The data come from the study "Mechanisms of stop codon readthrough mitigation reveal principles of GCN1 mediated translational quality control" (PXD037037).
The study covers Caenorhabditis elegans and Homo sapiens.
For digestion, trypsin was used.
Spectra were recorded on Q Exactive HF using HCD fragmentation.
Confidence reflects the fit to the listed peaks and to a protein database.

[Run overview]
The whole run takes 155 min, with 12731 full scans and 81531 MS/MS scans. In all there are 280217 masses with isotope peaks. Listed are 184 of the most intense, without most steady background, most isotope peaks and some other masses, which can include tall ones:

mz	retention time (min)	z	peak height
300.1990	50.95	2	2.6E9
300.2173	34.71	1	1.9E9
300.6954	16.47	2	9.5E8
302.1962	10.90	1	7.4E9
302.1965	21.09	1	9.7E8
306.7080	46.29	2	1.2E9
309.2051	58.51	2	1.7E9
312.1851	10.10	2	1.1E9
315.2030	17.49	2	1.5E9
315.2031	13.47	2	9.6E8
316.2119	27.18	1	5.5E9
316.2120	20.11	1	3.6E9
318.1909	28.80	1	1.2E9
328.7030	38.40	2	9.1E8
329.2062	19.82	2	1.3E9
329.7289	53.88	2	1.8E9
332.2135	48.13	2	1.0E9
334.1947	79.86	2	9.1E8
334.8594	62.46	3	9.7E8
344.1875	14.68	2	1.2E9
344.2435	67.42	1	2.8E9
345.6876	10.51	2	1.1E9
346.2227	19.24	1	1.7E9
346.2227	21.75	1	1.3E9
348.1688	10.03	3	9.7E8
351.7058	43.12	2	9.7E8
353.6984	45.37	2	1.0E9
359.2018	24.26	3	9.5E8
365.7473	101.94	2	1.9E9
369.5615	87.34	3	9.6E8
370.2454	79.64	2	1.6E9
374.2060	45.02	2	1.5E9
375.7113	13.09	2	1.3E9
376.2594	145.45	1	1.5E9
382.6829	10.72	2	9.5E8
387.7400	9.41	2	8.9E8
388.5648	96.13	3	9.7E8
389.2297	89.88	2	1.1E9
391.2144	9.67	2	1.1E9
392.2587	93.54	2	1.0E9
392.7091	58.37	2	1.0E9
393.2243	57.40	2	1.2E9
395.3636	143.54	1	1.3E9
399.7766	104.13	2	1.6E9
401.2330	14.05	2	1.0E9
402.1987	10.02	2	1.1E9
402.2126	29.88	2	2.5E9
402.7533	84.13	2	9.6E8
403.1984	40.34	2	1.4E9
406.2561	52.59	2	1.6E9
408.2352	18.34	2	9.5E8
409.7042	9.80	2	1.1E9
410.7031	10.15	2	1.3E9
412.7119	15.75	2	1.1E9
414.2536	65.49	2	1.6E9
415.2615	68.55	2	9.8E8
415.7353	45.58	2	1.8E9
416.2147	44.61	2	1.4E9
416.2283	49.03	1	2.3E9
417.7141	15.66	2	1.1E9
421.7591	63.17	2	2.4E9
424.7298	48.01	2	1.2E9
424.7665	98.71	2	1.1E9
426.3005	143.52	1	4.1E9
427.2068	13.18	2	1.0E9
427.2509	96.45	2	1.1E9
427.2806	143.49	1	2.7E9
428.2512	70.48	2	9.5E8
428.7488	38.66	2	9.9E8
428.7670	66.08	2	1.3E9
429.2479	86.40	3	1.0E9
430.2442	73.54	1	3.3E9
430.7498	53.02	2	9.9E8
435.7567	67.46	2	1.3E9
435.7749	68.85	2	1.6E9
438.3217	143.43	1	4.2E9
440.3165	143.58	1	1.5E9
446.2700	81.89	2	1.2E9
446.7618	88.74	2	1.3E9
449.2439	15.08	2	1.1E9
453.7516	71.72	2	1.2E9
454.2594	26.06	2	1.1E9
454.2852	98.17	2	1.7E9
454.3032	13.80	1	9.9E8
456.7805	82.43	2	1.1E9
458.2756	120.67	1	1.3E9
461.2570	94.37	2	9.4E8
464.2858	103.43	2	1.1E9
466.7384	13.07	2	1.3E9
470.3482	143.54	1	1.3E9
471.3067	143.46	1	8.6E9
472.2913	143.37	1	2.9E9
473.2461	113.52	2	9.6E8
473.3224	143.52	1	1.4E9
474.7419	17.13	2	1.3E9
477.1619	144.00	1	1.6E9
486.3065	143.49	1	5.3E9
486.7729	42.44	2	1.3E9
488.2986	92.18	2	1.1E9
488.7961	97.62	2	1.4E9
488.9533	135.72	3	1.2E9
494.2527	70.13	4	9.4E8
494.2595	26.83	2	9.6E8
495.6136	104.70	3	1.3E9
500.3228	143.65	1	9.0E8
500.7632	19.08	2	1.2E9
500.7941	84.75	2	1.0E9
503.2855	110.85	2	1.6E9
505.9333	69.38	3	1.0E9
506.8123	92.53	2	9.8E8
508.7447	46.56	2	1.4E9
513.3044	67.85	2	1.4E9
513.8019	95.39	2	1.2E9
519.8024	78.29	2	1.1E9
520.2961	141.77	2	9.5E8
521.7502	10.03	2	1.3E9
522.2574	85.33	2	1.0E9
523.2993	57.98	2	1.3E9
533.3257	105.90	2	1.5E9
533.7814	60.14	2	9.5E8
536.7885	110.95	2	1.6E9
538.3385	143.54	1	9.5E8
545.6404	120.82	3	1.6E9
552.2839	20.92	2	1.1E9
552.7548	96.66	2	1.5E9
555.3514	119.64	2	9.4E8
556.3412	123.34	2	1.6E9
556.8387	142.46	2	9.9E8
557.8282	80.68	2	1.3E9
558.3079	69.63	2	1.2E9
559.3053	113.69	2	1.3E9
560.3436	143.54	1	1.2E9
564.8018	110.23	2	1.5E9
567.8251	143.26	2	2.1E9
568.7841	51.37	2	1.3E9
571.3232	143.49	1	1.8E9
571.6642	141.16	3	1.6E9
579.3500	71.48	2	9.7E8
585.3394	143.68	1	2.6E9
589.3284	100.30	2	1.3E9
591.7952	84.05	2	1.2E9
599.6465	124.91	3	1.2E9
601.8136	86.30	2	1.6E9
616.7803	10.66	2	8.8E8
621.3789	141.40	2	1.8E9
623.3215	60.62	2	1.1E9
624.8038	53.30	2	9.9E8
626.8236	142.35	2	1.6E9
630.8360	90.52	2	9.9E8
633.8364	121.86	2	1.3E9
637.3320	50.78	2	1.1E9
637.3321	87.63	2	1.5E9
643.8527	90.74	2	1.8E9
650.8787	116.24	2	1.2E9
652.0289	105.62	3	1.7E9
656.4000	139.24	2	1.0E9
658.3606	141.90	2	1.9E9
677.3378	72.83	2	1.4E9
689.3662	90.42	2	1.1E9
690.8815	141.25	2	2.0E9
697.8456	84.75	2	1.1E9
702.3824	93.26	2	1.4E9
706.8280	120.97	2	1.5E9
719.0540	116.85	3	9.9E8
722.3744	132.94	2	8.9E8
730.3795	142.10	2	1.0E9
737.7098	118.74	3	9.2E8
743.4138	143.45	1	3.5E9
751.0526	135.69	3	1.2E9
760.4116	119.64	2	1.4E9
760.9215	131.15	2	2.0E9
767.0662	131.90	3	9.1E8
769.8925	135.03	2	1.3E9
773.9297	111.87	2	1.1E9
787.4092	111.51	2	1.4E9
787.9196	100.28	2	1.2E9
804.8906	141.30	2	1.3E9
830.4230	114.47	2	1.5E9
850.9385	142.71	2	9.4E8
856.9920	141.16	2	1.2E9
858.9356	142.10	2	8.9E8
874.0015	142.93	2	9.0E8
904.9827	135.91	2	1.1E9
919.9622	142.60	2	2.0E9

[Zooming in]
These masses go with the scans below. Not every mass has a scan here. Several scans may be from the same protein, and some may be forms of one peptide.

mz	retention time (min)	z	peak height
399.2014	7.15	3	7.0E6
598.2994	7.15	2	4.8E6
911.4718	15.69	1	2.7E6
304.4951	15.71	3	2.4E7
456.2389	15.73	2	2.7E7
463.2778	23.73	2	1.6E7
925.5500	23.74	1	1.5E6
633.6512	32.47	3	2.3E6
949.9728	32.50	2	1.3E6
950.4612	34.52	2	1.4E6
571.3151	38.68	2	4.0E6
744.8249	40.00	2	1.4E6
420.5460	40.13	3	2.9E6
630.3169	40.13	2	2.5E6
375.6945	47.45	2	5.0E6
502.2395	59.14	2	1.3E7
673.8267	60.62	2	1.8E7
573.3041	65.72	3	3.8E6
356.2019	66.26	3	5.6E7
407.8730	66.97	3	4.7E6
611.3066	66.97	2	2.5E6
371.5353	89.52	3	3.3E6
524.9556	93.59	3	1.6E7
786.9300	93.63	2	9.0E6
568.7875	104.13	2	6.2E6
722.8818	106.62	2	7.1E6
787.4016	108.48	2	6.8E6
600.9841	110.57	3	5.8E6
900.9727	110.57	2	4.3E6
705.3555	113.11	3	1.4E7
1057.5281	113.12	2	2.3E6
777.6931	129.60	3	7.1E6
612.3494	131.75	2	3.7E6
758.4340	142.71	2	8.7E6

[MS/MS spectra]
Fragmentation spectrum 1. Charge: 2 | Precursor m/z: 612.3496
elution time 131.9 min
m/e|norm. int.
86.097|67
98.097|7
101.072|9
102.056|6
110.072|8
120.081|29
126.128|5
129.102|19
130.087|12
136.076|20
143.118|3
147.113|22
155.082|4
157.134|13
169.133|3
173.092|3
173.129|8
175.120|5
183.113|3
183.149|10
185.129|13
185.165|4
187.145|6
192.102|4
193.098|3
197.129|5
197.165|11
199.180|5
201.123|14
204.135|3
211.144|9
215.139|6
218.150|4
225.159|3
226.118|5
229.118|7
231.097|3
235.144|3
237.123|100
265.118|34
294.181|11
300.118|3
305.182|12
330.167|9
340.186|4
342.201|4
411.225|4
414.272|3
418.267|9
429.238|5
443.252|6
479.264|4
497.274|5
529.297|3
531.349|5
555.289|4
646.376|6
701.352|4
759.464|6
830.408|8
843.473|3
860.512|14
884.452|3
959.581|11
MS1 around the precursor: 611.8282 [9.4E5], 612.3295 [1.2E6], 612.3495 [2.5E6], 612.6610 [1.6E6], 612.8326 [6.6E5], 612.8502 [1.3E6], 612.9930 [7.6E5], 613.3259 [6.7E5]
Peptide: TYVTLDILSAK
Confidence in the match: secure
Source protein: Transthyretin-like protein 15 (ttr-15, Q22288)
Fragment annotation: a2 237.123, immonium L/I 86.097, b2 265.118, y1 147.113, immonium Y 136.076, y1-H2O 129.102, y8 860.512, y2-NH3 201.123, y3 305.182, y1-NH3 130.087, y9 959.581, int(TLD) 330.167, y4 418.267, int(LD) 229.118, int(TL) 215.139, y6 646.376, int(TL-CO) 187.145, y7 759.464, int(TLDI) 443.252, int(VTLD) 429.238, int(TL-H2O) 197.129, y5 531.349, y2 218.150, int(LDI) 342.201

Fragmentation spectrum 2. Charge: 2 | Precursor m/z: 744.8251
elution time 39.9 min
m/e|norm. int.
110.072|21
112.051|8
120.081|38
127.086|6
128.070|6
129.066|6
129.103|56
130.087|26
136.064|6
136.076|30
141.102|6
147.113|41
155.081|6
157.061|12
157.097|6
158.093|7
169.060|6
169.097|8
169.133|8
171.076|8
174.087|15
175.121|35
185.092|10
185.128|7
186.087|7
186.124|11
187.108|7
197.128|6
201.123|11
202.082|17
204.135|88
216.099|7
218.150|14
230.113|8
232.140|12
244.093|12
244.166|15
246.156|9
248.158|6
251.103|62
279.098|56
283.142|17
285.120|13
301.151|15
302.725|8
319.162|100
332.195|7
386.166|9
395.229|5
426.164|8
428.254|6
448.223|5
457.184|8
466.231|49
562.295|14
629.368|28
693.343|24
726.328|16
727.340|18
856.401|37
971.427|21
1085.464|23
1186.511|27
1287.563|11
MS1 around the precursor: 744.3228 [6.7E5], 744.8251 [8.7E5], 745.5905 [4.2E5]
Peptide: NSTTNDYMNTTAR
Confidence in the match: secure
Source protein: Probable V-type proton ATPase subunit H 2 (vha-15, Q22494)
Fragment annotation: y7 856.401, y1 175.121, immonium Y 136.076, y10 1186.511, y6 693.343, y9 1085.464, y8 971.427, b2 202.082, a2 174.087, y5 562.295, b3-H2O 285.120, y11 1287.563, b4-H2O 386.166, y2 246.156, y1-NH3 158.093

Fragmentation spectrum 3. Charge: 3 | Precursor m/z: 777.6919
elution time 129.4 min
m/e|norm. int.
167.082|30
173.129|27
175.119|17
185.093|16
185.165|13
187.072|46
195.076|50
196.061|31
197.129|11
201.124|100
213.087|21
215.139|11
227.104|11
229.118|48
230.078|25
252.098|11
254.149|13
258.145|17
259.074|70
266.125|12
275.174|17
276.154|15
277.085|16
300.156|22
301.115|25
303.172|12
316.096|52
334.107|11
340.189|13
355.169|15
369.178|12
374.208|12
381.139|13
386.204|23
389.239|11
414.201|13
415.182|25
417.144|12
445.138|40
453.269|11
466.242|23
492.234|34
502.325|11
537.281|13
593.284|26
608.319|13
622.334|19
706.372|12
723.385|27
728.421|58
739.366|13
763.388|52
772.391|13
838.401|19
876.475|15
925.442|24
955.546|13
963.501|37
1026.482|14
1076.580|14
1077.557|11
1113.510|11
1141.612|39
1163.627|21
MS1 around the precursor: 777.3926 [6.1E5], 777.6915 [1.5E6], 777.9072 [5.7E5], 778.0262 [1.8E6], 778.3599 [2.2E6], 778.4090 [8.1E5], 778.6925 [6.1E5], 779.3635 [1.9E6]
Peptide: DIADVC[Carbamidomethyl]SLSAADSTSDTGVFGSR
Confidence in the match: probable
Source protein: Non-muscle myosin heavy chain II (nmy-2, Q22869)
Fragment annotation: a2 201.124, b2 229.118, y7 723.385, b4 415.182, y9 925.442, y4 466.242, b3 300.156, y6 622.334, y8 838.401, int(TGV) 258.145, y1 175.119, y10 1026.482, y11 1113.510

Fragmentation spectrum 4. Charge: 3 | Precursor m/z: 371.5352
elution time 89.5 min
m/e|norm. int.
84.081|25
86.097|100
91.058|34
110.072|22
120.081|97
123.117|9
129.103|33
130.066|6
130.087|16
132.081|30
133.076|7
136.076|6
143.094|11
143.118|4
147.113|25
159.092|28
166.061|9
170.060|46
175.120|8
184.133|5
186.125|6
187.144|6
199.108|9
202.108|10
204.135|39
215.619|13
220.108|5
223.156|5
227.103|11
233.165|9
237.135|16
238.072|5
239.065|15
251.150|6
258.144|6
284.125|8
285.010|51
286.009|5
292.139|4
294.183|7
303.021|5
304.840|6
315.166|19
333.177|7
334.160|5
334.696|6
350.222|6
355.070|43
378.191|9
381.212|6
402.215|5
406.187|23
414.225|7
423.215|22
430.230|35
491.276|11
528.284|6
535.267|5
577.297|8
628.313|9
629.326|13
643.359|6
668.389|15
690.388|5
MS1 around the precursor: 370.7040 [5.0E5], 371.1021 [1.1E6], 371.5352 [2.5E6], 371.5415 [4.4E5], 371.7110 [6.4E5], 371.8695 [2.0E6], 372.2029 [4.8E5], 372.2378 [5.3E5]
Peptide: WVHIFPEGK
Confidence in the match: secure
Source protein: Tafazzin family protein (acl-3, Q23598)
Fragment annotation: immonium L/I 86.097, immonium F 120.081, y2 204.135, y4 430.230, y1-H2O 129.103, immonium W 159.092, immonium K-NH3 84.081, y1 147.113, immonium H 110.072, b3 423.215, y3-H2O 315.166, y1-NH3 130.087, int(VH) 237.135, y4(2+) 215.619, int(PE) 227.103, int(PE-CO) 199.108, int(PEG) 284.125, y5 577.297, y3 333.177, y7(2+) 414.225, int(HI) 251.150, y2-H2O 186.125, int(HI-CO) 223.156, y6 690.388

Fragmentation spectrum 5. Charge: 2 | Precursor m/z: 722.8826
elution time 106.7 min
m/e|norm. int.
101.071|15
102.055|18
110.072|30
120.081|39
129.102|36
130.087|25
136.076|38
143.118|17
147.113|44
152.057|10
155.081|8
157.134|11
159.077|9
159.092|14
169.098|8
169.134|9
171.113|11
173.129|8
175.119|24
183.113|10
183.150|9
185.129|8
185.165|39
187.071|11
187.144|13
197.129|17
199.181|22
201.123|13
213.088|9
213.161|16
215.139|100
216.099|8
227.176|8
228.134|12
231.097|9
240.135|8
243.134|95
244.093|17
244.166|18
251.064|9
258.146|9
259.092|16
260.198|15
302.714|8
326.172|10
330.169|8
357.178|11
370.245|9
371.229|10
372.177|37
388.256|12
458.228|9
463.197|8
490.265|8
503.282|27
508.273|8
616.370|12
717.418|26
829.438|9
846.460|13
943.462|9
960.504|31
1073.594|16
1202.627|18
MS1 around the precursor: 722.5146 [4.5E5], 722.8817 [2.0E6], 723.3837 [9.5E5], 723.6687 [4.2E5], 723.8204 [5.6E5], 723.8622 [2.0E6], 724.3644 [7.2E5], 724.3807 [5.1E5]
Peptide: IEELNETIDQLK
Confidence in the match: secure
Source protein: Non-muscle myosin heavy chain II (nmy-2, Q22869)
Fragment annotation: a2 215.139, b2 243.134, y1 147.113, b3 372.177, y1-H2O 129.102, y8 960.504, y4 503.282, y6 717.418, y1-NH3 130.087, immonium E 102.055, y10 1202.627, int(NE) 244.093, int(EE) 259.092, y9 1073.594, immonium Q 101.071, y2 260.198, y7 846.460, y5 616.370, int(LN) 228.134, y3 388.256, int(ELN) 357.178, y3-NH3 371.229, int(ET) 231.097, y7-NH3 829.438, int(ET-H2O) 213.088, y3-H2O 370.245, int(LNET) 458.228, int(TID) 330.169, int(NE-CO) 216.099

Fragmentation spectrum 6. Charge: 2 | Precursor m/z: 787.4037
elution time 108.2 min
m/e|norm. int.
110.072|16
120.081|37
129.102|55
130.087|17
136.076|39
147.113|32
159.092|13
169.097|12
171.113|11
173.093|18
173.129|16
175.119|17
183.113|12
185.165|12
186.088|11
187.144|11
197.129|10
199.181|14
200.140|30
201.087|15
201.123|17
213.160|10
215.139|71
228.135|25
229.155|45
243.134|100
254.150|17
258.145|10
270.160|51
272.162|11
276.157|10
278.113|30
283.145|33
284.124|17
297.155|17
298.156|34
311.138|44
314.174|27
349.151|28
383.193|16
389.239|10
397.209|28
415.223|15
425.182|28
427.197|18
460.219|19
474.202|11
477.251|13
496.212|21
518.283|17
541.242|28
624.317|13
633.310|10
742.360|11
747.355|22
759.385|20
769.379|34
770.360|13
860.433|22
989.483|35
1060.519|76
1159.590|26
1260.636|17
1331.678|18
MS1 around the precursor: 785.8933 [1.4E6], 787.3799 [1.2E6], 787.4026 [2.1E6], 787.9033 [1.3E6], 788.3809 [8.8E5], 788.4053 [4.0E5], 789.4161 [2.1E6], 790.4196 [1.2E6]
Peptide: LEATVAEINDELEK
Confidence in the match: secure
Source protein: Non-muscle myosin heavy chain II (nmy-2, Q22869)
Fragment annotation: b2 243.134, y9 1060.519, a2 215.139, y1-H2O 129.102, y8 989.483, y1 147.113, b4-H2O 397.209, b3 314.174, y10 1159.590, y6 747.355, y7 860.433, y12 1331.678, int(ATV-H2O) 254.150, y11 1260.636, y4 518.283, y1-NH3 130.087, b4 415.223, int(ATV) 272.162, y5 633.310, y2-H2O 258.145, y2 276.157, y3 389.239

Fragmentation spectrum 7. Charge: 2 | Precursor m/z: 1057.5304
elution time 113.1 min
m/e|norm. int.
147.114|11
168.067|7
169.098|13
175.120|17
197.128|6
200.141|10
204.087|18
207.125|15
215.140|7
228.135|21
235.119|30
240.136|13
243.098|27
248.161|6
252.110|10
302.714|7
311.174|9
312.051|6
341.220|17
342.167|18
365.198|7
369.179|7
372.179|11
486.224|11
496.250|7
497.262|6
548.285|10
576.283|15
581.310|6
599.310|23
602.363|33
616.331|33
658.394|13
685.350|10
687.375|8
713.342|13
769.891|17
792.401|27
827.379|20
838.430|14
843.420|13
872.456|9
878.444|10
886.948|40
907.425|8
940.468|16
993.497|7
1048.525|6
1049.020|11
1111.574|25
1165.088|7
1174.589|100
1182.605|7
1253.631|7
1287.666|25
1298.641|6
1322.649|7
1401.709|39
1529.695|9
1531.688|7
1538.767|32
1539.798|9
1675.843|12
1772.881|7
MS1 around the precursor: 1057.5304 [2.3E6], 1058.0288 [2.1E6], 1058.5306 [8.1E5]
Peptide: [Acetyl]-AEVPHHNIPAVDMLNATSR
Confidence in the match: secure
Source protein: Probable V-type proton ATPase subunit H 2 (vha-15, Q22494)
Fragment annotation: y11 1174.589, y16(2+) 886.948, y13 1401.709, y14 1538.767, int(PH) 235.119, b2 243.098, y7 792.401, y12 1287.666, int(NI) 228.135, b7 827.379, b3 342.167, y14(2+) 769.891, y1 175.120, b8 940.468, int(PH-CO) 207.125, b5 576.283, y15(2+) 838.430, b6 713.342, int(PA) 169.098, y15 1675.843, int(PHH) 372.179, precursor-NH3(2+) 1049.020, int(PHHN) 486.224, y16-NH3(2+) 878.444, int(NI-CO) 200.141, y5 548.285, int(HN) 252.110, y8 907.425, b12 1322.649, y16 1772.881, int(VP) 197.128, precursor-H2O(2+) 1048.525

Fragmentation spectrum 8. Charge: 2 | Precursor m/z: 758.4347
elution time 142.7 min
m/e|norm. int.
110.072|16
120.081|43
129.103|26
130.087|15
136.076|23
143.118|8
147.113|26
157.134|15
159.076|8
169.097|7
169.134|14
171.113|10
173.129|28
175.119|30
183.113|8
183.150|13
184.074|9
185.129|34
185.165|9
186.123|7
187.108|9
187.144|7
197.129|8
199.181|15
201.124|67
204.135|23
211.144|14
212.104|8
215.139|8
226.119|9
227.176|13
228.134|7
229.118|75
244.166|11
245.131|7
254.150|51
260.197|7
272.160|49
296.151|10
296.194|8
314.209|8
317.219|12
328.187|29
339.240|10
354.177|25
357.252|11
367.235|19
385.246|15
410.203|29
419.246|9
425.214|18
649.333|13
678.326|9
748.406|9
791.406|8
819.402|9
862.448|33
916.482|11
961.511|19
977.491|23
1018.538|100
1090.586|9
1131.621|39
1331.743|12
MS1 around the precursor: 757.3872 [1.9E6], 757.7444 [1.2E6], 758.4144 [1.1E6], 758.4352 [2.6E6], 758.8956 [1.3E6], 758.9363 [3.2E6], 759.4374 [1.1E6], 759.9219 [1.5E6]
Peptide: IASLLGVNVTELMR
Confidence in the match: secure
Source protein: Non-muscle myosin heavy chain II (nmy-2, Q22869)
Fragment annotation: y9 1018.538, b3-H2O 254.150, b3 272.160, y10 1131.621, b2 185.129, y7 862.448, y1 175.119, y8 961.511, b4-H2O 367.235, b4 385.246, a2 157.134, y5 649.333, y12 1331.743, a4 357.252, a3 244.166, y6 748.406, y3 419.246, int(SLL) 314.209

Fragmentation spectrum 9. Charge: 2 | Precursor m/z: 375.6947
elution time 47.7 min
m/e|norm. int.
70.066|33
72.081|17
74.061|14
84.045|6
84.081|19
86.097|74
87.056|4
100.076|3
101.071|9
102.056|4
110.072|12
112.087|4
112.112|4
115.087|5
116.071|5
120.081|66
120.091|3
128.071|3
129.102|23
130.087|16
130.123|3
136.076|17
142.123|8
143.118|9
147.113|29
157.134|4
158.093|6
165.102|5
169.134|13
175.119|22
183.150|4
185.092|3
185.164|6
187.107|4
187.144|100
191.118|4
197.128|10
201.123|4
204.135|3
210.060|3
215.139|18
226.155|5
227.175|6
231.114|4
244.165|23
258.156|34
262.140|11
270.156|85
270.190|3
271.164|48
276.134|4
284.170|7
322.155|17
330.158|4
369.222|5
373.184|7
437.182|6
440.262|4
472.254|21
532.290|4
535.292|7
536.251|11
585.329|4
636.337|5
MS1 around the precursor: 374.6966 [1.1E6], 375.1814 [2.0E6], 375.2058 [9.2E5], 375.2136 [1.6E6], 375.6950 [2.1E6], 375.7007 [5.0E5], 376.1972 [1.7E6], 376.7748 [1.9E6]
Peptide: TLTC[Carbamidomethyl]AGK
Confidence in the match: favoured
Source protein: Transmembrane protein 181 (TMEM181, Q9P2C4, Homo sapiens), if the peptide is right
Fragment annotation: a2 187.144, immonium L/I 86.097, y1 147.113, y1-H2O 129.102, immonium K-NH3 84.081, b2 215.139, y1-NH3 130.087, a1 74.061, y5 536.251, b2-H2O 197.128, y2-NH3 187.107, y2 204.135

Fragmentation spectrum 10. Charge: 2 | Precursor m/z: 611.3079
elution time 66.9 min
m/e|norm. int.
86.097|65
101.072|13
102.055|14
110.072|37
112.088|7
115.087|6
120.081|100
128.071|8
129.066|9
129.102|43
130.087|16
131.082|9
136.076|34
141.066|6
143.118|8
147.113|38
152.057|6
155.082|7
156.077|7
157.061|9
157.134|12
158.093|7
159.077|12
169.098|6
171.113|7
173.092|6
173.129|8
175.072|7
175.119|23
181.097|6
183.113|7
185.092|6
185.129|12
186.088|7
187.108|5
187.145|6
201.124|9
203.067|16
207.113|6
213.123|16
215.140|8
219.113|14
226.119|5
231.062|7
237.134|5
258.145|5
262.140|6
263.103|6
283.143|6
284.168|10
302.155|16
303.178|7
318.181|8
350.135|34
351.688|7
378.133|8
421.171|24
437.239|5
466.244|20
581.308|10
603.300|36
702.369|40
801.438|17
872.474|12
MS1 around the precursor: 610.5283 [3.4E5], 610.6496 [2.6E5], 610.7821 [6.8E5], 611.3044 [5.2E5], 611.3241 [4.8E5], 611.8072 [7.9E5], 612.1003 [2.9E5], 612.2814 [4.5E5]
Peptide: SDFAVVHYAGR
Confidence in the match: secure
Source protein: Non-muscle myosin heavy chain II (nmy-2, Q22869)
Fragment annotation: immonium F 120.081, y6 702.369, immonium H 110.072, y5 603.300, immonium Y 136.076, b3 350.135, b4 421.171, y1 175.119, y4 466.244, y7 801.438, b2 203.067, y5(2+) 302.155, int(FA) 219.113, int(AG-CO) 101.072, y8 872.474, int(AG) 129.066, int(FAV) 318.181, int(AV-CO) 143.118, y3 303.178, a2 175.072, y1-NH3 158.093, y6(2+) 351.688, immonium R-NH3 112.088, int(AV) 171.113, int(DF) 263.103, int(VH) 237.134

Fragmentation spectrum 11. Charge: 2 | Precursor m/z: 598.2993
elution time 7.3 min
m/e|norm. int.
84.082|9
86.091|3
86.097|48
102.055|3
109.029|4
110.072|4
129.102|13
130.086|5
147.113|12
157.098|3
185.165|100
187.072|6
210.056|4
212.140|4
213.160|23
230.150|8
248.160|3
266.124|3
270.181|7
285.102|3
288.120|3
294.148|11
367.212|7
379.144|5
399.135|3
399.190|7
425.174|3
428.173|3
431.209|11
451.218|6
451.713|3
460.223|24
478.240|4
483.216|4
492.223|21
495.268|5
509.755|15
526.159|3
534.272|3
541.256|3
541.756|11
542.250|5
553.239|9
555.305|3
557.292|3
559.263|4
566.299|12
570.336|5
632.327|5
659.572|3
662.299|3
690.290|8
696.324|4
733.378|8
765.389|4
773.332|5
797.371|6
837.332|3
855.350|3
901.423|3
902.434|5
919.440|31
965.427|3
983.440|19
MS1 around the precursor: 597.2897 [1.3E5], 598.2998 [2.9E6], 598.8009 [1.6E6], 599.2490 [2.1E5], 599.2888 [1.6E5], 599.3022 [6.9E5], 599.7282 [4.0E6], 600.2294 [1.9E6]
Peptide: LVGETHQHM[Oxidation]K
Confidence in the match: secure
Source protein: NADH dehydrogenase [ubiquinone] 1 alpha subcomplex subunit 6 (nuo-3, O18236)
Fragment annotation: a2 185.165, immonium L/I 86.097, y8-CH4SO 919.440, y8-CH4SO(2+) 460.223, b2 213.160, y8(2+) 492.223, y8 983.440, y9-CH4SO(2+) 509.755, y1-H2O 129.102, y1 147.113, precursor-CH4SO(2+) 566.299, y2 294.148, y9(2+) 541.756, y3 431.209, immonium K-NH3 84.082, y2-CH4SO 230.150, y6-CH4SO 733.378, b3 270.181, y6(2+) 399.190, int(GE) 187.072, y6 797.371, y5-CH4SO 632.327, y4-CH4SO 495.268, y1-NH3 130.086, y4 559.263, y5 696.324, y8-H2O(2+) 483.216, immonium H 110.072, b7 765.389, int(HM[Oxidation]) 285.102, y4-H2O 541.256, int(HQ) 266.124, immonium E 102.055, int(GET) 288.120, y8-H2O 965.427, int(VG) 157.098

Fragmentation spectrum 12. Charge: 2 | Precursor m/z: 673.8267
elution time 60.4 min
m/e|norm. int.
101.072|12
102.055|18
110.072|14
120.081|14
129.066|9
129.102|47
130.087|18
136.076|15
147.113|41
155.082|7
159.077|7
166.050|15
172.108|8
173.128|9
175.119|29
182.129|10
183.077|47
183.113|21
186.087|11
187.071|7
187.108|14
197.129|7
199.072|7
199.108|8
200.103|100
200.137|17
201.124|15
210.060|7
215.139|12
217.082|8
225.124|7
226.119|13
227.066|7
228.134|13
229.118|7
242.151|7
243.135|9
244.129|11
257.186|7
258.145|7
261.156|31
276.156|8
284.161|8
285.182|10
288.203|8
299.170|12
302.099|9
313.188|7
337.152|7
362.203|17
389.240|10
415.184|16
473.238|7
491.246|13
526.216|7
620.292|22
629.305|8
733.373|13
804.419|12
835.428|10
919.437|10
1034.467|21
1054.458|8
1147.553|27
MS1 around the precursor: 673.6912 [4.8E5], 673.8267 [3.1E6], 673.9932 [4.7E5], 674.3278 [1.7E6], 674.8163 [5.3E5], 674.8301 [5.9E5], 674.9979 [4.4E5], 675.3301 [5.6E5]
Peptide: AQLDDAIEETNK
Confidence in the match: secure
Source protein: Non-muscle myosin heavy chain II (nmy-2, Q22869)
Fragment annotation: b2 200.103, y1-H2O 129.102, b2-NH3 183.077, y1 147.113, y2 261.156, y10 1147.553, y5 620.292, y9 1034.467, immonium E 102.055, y1-NH3 130.087, y3 362.203, int(LDDA) 415.184, int(LD-CO) 201.124, y6 733.373, y4 491.246, y7 804.419, immonium Q 101.072, int(IE-CO) 215.139, y2-NH3 244.129, y8 919.437, int(DDA) 302.099, int(IE) 243.135, a2 172.108, y11-H2O(2+) 629.305, int(DA) 187.071, b3 313.188, int(QL) 242.151, b5-NH3 526.216, int(LD) 229.118, int(DA-CO) 159.077, int(IE-H2O) 225.124, y4-H2O 473.238

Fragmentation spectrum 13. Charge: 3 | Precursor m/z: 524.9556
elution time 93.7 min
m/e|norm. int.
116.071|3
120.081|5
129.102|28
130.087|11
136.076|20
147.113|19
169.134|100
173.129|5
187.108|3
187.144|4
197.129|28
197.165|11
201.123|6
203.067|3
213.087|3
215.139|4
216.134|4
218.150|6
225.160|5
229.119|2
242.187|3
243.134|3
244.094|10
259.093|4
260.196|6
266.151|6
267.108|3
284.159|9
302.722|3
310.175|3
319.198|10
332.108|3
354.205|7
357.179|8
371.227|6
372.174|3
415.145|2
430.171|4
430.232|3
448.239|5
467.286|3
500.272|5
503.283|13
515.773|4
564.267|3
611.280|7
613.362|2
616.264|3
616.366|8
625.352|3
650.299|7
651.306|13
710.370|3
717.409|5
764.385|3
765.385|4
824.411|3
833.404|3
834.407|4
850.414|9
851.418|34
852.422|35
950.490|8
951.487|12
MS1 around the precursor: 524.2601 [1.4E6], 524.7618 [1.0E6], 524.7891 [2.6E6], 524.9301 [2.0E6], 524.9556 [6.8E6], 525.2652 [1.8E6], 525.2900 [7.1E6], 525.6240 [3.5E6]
Compared with scan 5, the neutral mass is about 128.09 Da heavier. Recurring here: scan 5's y1, y2, y4, y5 and y6. Moved by the same mass: scan 5's b2 to 371.227 (b3 here), b3 to 500.272 (b4 here).
Peptide: KIEELNETIDQLK
Confidence in the match: secure
Source protein: Non-muscle myosin heavy chain II (nmy-2, Q22869)
Fragment annotation: y1-H2O 129.102, y1 147.113, y4 503.283, y1-NH3 130.087, y5 616.366, b3-NH3 354.205, b3 371.227, y2 260.196, b2-NH3 225.160, b4 500.272, y6 717.409, b2 242.187, b6-NH3 710.370, b5 613.362

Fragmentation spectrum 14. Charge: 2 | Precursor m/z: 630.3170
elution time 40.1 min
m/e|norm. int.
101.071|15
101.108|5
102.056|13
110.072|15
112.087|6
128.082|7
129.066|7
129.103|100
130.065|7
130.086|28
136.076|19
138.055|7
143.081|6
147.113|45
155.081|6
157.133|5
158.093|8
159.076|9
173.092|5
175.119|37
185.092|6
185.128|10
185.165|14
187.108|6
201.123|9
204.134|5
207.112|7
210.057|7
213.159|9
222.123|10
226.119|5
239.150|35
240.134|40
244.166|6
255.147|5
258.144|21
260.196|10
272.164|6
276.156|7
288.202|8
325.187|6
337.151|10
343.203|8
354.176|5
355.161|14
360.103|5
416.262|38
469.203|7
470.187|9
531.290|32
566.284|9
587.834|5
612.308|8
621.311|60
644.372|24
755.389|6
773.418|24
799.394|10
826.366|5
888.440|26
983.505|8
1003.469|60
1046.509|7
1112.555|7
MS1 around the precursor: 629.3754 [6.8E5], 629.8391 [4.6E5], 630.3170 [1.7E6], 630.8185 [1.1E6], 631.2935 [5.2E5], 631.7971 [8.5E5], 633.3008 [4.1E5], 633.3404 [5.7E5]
Peptide: QKDDEIDQLR
Confidence in the match: secure
Source protein: Non-muscle myosin heavy chain II (nmy-2, Q22869)
Fragment annotation: precursor-H2O(2+) 621.311, y8 1003.469, b2-NH3 240.134, y3 416.262, y1 175.119, b2-H2O 239.150, y4 531.290, y7 888.440, y6 773.418, y5 644.372, a1 101.071, b3-NH3 355.161, immonium E 102.056, b4-NH3 470.187, y9(2+) 566.284, y1-NH3 158.093, y2 288.202, b4-H2O 469.203, immonium R-NH3 112.087, immonium K 101.108, int(DDE) 360.103, b7-H2O 826.366, b3-H2O 354.176

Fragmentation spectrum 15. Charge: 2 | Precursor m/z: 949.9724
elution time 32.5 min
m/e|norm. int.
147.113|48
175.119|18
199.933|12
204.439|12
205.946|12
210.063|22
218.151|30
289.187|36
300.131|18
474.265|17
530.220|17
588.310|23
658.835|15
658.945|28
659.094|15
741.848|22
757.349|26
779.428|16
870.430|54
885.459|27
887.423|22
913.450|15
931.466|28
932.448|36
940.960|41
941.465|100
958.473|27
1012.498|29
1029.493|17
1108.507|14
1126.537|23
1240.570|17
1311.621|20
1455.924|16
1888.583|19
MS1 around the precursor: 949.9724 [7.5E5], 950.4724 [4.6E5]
Peptide: EERDQVLAANNANGQAAK
Confidence in the match: secure
Source protein: Probable V-type proton ATPase subunit H 2 (vha-15, Q22494)
Fragment annotation: b8 941.465, b7 870.430, y1 147.113, precursor-H2O(2+) 940.960, y3 289.187, y2 218.151, b9 1012.498, y10 958.473, y17(2+) 885.459, b6 757.349, b10 1126.537, y6 588.310, b14(2+) 741.848, y9 887.423, b12 1311.621, int(ANN) 300.131, b4 530.220, y5 474.265, y11 1029.493, b11 1240.570

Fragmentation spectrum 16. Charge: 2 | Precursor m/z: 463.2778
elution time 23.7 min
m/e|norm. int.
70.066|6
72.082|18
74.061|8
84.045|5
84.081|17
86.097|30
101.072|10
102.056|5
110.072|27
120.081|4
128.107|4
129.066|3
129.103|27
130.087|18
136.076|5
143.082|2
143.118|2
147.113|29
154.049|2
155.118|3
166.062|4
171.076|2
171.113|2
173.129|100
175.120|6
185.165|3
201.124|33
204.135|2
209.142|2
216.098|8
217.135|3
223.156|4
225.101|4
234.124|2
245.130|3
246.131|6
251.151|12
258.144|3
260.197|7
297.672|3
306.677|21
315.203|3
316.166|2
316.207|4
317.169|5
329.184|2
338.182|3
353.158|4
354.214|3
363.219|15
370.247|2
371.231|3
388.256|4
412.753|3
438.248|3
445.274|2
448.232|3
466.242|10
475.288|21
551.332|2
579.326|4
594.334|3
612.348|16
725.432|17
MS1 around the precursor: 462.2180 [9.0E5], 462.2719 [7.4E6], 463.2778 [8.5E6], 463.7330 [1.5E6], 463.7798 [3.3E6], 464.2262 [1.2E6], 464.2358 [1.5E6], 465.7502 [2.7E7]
Peptide: TVLHSQLK
Confidence in the match: secure
Source protein: Non-muscle myosin heavy chain II (nmy-2, Q22869)
Fragment annotation: a2 173.129, b2 201.124, immonium L/I 86.097, y1 147.113, y1-H2O 129.103, immonium H 110.072, y5(2+) 306.677, y4 475.288, y1-NH3 130.087, immonium V 72.082, immonium K-NH3 84.081, y6 725.432, y5 612.348, y6(2+) 363.219, int(LH) 251.151, immonium Q 101.072, int(LHSQ) 466.242, int(SQ) 216.098, a1 74.061, y2 260.197, immonium Q-NH3 84.045, int(HSQ) 353.158, int(LH-CO) 223.156, y3 388.256, int(HS) 225.101, y6-H2O(2+) 354.214, y7(2+) 412.753, int(LHS) 338.182, b4-H2O(2+) 217.135, y5-H2O(2+) 297.672, y3-NH3 371.231, y5-H2O 594.334, int(SQL) 329.184, y3-H2O 370.247

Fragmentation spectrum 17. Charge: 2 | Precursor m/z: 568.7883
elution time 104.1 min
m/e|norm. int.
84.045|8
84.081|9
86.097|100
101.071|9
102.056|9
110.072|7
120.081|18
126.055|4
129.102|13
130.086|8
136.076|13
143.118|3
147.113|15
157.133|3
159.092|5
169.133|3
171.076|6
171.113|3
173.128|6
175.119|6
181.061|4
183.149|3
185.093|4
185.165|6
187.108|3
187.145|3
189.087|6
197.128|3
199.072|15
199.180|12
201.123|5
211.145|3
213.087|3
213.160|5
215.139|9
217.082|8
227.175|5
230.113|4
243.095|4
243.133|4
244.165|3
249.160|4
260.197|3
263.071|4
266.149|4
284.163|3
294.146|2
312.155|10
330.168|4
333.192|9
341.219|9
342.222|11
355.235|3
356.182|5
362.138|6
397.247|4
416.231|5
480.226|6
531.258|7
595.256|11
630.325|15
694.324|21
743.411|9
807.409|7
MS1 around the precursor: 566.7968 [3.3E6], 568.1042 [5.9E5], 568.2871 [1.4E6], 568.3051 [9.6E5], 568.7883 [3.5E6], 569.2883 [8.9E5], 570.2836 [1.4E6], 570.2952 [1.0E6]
Peptide: ESLIVDM[Oxidation]WK
Confidence in the match: secure
Source protein: Non-muscle myosin heavy chain II (nmy-2, Q22869)
Fragment annotation: immonium L/I 86.097, y5 694.324, y5-CH4SO 630.325, b2-H2O 199.072, y1 147.113, y1-H2O 129.102, int(LI-CO) 199.180, y4 595.256, b3-H2O 312.155, y2 333.192, immonium K-NH3 84.081, y6-CH4SO 743.411, a1 102.056, y1-NH3 130.086, immonium E-H2O 84.045, b2 217.082, y4-CH4SO 531.258, y6 807.409, int(IV-CO) 185.165, y3 480.226, a2 189.087, int(SL-CO) 173.128, int(VDM[Oxidation]) 362.138, int(IV) 213.160, immonium W 159.092, y3-CH4SO 416.231, int(SL) 201.123, int(LI) 227.175, b3 330.168, int(DM[Oxidation]) 263.071

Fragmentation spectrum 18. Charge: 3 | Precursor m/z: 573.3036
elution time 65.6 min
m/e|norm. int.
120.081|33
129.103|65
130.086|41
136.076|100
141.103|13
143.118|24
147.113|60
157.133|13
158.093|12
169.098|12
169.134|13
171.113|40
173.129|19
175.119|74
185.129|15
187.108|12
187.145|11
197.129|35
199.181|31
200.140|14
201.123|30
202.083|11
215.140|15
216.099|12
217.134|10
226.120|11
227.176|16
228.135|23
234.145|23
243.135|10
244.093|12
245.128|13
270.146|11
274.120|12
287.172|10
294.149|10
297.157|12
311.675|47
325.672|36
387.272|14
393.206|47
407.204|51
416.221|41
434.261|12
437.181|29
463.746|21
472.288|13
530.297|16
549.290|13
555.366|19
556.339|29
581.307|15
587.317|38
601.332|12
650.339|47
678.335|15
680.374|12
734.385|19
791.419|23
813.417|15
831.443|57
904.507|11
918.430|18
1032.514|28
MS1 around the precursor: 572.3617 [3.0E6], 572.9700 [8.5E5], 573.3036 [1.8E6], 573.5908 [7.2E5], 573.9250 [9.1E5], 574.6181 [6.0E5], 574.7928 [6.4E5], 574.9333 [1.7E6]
Peptide: VQREHYLLEDSLSK with an M+1 precursor
Confidence in the match: secure
Source protein: Non-muscle myosin heavy chain II (nmy-2, Q22869)
Fragment annotation: immonium Y 136.076, y1-H2O 129.103, y1 147.113, b6(2+) 407.204, b5 650.339, y1-NH3 130.086, b5(2+) 325.672, b2 228.135, y2 234.145, y7 791.419, b7(2+) 463.746, y6 678.335, a2 200.140, y5 549.290, y4 434.261, y8 904.507

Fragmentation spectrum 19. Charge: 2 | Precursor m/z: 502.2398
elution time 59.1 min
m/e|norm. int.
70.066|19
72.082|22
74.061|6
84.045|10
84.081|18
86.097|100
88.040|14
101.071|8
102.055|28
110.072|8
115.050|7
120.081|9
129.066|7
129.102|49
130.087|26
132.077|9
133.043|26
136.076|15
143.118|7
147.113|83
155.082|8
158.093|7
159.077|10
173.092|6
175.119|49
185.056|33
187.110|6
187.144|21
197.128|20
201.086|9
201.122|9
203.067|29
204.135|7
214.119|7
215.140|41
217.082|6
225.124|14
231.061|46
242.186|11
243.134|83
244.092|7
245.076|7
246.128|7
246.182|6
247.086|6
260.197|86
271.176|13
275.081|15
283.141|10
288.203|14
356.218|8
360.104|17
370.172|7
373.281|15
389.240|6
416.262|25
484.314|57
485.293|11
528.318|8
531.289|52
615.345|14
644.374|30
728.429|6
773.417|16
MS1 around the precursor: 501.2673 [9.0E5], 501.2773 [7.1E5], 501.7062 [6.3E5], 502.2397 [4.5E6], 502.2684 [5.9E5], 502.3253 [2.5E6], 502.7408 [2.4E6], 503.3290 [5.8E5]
Relative to scan 14, this peptide measures about 256.15 Da lighter. Recurring here: scan 14's y1, y2, y3, y4, y5 and y6.
Peptide: DDEIDQLR
Confidence in the match: secure
Source protein: Non-muscle myosin heavy chain II (nmy-2, Q22869)
Fragment annotation: immonium L/I 86.097, y4 531.289, y1 175.119, b2 231.061, y5 644.374, a2 203.067, immonium E 102.055, y3 416.262, b3 360.104, y6 773.417, y2 288.203, a1 88.040, y2-NH3 271.176, immonium E-H2O 84.045, immonium Q 101.071, y1-NH3 158.093

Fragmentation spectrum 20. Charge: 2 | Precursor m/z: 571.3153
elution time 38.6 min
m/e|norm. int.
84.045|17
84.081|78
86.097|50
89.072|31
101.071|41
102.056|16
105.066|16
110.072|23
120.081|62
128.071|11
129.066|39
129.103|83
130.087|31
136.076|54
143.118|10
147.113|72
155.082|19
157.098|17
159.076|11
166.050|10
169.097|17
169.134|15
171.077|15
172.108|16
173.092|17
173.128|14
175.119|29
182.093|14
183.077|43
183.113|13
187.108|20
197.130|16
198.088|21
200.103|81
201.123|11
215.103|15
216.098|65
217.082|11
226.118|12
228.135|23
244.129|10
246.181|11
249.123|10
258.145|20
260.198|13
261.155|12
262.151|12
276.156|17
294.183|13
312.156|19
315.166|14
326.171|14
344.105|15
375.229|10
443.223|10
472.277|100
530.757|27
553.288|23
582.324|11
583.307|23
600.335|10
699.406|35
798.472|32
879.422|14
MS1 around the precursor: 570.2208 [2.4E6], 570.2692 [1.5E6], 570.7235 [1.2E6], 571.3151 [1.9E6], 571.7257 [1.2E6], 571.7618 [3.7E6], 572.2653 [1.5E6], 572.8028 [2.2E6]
Peptide: GASQVVQPVEK
Confidence in the match: secure
Source protein: RNA helicase (ddx-46, Q965K2)
Fragment annotation: y4 472.277, y1-H2O 129.103, immonium K-NH3 84.081, y1 147.113, b3 216.098, a2 101.071, b2 129.066, y6 699.406, y7 798.472, y1-NH3 130.087, y5-NH3 583.307, b3-H2O 198.088, y2-H2O 258.145, y2 276.156, immonium E-H2O 84.045, immonium E 102.056, int(PVE) 326.171, int(SQV) 315.166, y5-H2O 582.324, y5 600.335, b5 443.223

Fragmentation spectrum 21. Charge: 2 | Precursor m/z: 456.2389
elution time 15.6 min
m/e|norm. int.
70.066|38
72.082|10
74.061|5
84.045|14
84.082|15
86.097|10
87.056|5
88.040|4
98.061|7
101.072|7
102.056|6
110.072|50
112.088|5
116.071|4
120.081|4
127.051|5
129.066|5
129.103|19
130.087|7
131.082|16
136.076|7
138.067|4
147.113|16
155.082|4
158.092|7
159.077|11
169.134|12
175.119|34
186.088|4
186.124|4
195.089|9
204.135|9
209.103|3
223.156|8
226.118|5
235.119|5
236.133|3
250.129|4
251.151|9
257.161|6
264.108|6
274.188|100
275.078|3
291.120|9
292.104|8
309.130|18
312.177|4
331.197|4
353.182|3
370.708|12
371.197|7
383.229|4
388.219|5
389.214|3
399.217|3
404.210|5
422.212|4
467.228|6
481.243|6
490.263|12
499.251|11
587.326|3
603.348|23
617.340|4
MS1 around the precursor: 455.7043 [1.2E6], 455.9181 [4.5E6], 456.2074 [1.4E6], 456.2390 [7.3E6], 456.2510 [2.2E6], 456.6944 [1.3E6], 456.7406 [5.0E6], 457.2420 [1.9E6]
Peptide: NGHLTDVR
Confidence in the match: secure
Source protein: NADH dehydrogenase [ubiquinone] 1 alpha subcomplex subunit 6 (nuo-3, O18236)
Fragment annotation: y2 274.188, immonium H 110.072, y1 175.119, y5 603.348, b3 309.130, y6(2+) 370.708, y4 490.263, immonium L/I 86.097, immonium V 72.082, int(GH) 195.089, int(HL) 251.151, b3-H2O 291.120, b3-NH3 292.104, int(HL-CO) 223.156, y1-NH3 158.092, int(HLTD) 467.228, y2-NH3 257.161, a1 87.056, immonium T 74.061, immonium R-NH3 112.088, immonium D 88.040, b4 422.212, y3 389.214, y7(2+) 399.217

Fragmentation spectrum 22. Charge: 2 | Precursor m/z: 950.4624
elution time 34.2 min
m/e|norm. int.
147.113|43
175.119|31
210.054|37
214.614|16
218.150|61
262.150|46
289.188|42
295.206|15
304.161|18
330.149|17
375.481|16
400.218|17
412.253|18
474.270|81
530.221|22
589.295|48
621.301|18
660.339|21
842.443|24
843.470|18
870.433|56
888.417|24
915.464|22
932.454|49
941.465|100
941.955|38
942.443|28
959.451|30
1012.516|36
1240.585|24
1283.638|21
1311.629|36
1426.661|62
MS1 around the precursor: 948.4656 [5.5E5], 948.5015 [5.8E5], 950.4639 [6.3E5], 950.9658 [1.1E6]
Compared with scan 15, this peptide measures about 0.98 Da heavier. Shared peaks include that scan's b8, b9, b11, b12, y1, y2, y3 and y5. Shifted by that mass: that scan's y6 to 589.295, y9 to 888.417, y10 to 959.451.
Peptide: EERDQVLAANNAN[Deamidated]GQAAK
Confidence in the match: secure
Source protein: Probable V-type proton ATPase subunit H 2 (vha-15, Q22494)
Fragment annotation: b8 941.465, y5 474.270, b13 1426.661, y2 218.150, b7 870.433, y6 589.295, y1 147.113, y3 289.188, precursor-NH3(2+) 941.955, b12 1311.629, b9 1012.516, y10 959.451, a7 842.443, b11 1240.585, y9 888.417, b4 530.221, a12 1283.638, y7 660.339, int(QVLA) 412.253, y4-NH3 400.218

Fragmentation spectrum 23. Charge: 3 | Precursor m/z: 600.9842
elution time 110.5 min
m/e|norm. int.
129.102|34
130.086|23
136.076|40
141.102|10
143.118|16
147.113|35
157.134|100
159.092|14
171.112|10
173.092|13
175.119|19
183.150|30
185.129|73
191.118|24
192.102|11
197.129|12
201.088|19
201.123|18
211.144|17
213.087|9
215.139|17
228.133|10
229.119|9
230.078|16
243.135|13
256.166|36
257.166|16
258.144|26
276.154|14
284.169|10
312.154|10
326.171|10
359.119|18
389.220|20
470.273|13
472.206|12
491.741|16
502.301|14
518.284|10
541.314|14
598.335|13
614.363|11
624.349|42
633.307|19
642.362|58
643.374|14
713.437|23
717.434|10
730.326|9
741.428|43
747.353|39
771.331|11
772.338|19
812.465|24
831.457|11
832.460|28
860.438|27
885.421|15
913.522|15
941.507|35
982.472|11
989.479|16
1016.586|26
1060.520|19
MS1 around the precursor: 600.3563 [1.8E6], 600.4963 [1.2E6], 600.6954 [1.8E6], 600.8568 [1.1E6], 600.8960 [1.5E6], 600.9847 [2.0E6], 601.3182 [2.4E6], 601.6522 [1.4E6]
Against scan 6, the neutral mass is about 227.14 Da heavier. Recurring here: scan 6's y1, y2, y4, y5, y6, y7, y8 and y9. Moved by the same mass: scan 6's b2 to 470.273 (b4 here), b3 to 541.314 (b5 here), b4 to 642.362 (b6 here).
Peptide: ARLEATVAEINDELEK
Confidence in the match: secure
Source protein: Non-muscle myosin heavy chain II (nmy-2, Q22869)
Fragment annotation: b6 642.362, b7 741.428, b6-H2O 624.349, y6 747.353, b9 941.507, y1 147.113, y1-H2O 129.102, y7 860.438, y2-H2O 258.144, b8 812.465, y1-NH3 130.086, a7 713.437, y9 1060.520, y5 633.307, int(NDE) 359.119, y8 989.479, b5 541.314, y2 276.154, b4 470.273, int(EIND) 472.206, a6 614.363, y4 518.284, y6-NH3 730.326

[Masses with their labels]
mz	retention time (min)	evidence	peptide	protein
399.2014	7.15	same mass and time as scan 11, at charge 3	LVGETHQHM[Oxidation]K	nuo-3
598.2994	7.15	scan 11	LVGETHQHM[Oxidation]K	nuo-3
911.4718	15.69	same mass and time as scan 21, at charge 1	NGHLTDVR	nuo-3
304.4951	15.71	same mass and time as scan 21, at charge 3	NGHLTDVR	nuo-3
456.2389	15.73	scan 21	NGHLTDVR	nuo-3
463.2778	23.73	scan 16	TVLHSQLK	nmy-2
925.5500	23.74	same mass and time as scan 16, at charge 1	TVLHSQLK	nmy-2
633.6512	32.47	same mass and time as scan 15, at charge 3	EERDQVLAANNANGQAAK	vha-15
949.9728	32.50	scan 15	EERDQVLAANNANGQAAK	vha-15
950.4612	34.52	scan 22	EERDQVLAANNAN[Deamidated]GQAAK	vha-15
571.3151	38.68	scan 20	GASQVVQPVEK	ddx-46
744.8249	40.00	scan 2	NSTTNDYMNTTAR	vha-15
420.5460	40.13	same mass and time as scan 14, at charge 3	QKDDEIDQLR	nmy-2
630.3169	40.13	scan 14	QKDDEIDQLR	nmy-2
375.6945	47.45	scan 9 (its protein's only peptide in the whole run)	TLTC[Carbamidomethyl]AGK (uncertain)	TMEM181, if the peptide is right (rests on one peptide)
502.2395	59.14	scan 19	DDEIDQLR	nmy-2
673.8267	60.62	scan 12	AQLDDAIEETNK	nmy-2
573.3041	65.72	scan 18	VQREHYLLEDSLSK with an M+1 precursor	nmy-2
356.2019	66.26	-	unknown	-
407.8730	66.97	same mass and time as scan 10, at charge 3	SDFAVVHYAGR	nmy-2
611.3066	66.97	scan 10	SDFAVVHYAGR	nmy-2
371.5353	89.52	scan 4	WVHIFPEGK	acl-3
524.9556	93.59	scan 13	KIEELNETIDQLK	nmy-2
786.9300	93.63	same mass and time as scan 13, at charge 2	KIEELNETIDQLK	nmy-2
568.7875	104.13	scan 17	ESLIVDM[Oxidation]WK	nmy-2
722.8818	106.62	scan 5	IEELNETIDQLK	nmy-2
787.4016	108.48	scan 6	LEATVAEINDELEK	nmy-2
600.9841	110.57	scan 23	ARLEATVAEINDELEK	nmy-2
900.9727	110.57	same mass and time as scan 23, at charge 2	ARLEATVAEINDELEK	nmy-2
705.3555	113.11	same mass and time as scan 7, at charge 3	[Acetyl]-AEVPHHNIPAVDMLNATSR	vha-15
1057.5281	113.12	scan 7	[Acetyl]-AEVPHHNIPAVDMLNATSR	vha-15
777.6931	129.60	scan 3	DIADVC[Carbamidomethyl]SLSAADSTSDTGVFGSR	nmy-2
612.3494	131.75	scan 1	TYVTLDILSAK	ttr-15
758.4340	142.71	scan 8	IASLLGVNVTELMR	nmy-2

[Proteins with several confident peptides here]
- Scans 2, 7, 15 and 22: 3 peptides of Probable V-type proton ATPase subunit H 2 (vha-15, Q22494). These scans cover residues 2-20, 62-79 and 178-190 of its 470 residues.
- Scans 3, 5, 6, 8, 10, 12, 13, 14, 16, 17, 18, 19 and 23: 13 peptides of Non-muscle myosin heavy chain II (nmy-2, Q22869). These scans cover residues 6-15, 305-318, 394-407, 582-592, 621-652, 1040-1055, 1128-1139, 1172-1179 and 1214-1226 of its 2003 residues.
- Scans 11 and 21: 2 peptides of NADH dehydrogenase [ubiquinone] 1 alpha subcomplex subunit 6 (nuo-3, O18236). These scans cover residues 73-80 and 85-94 of its 131 residues.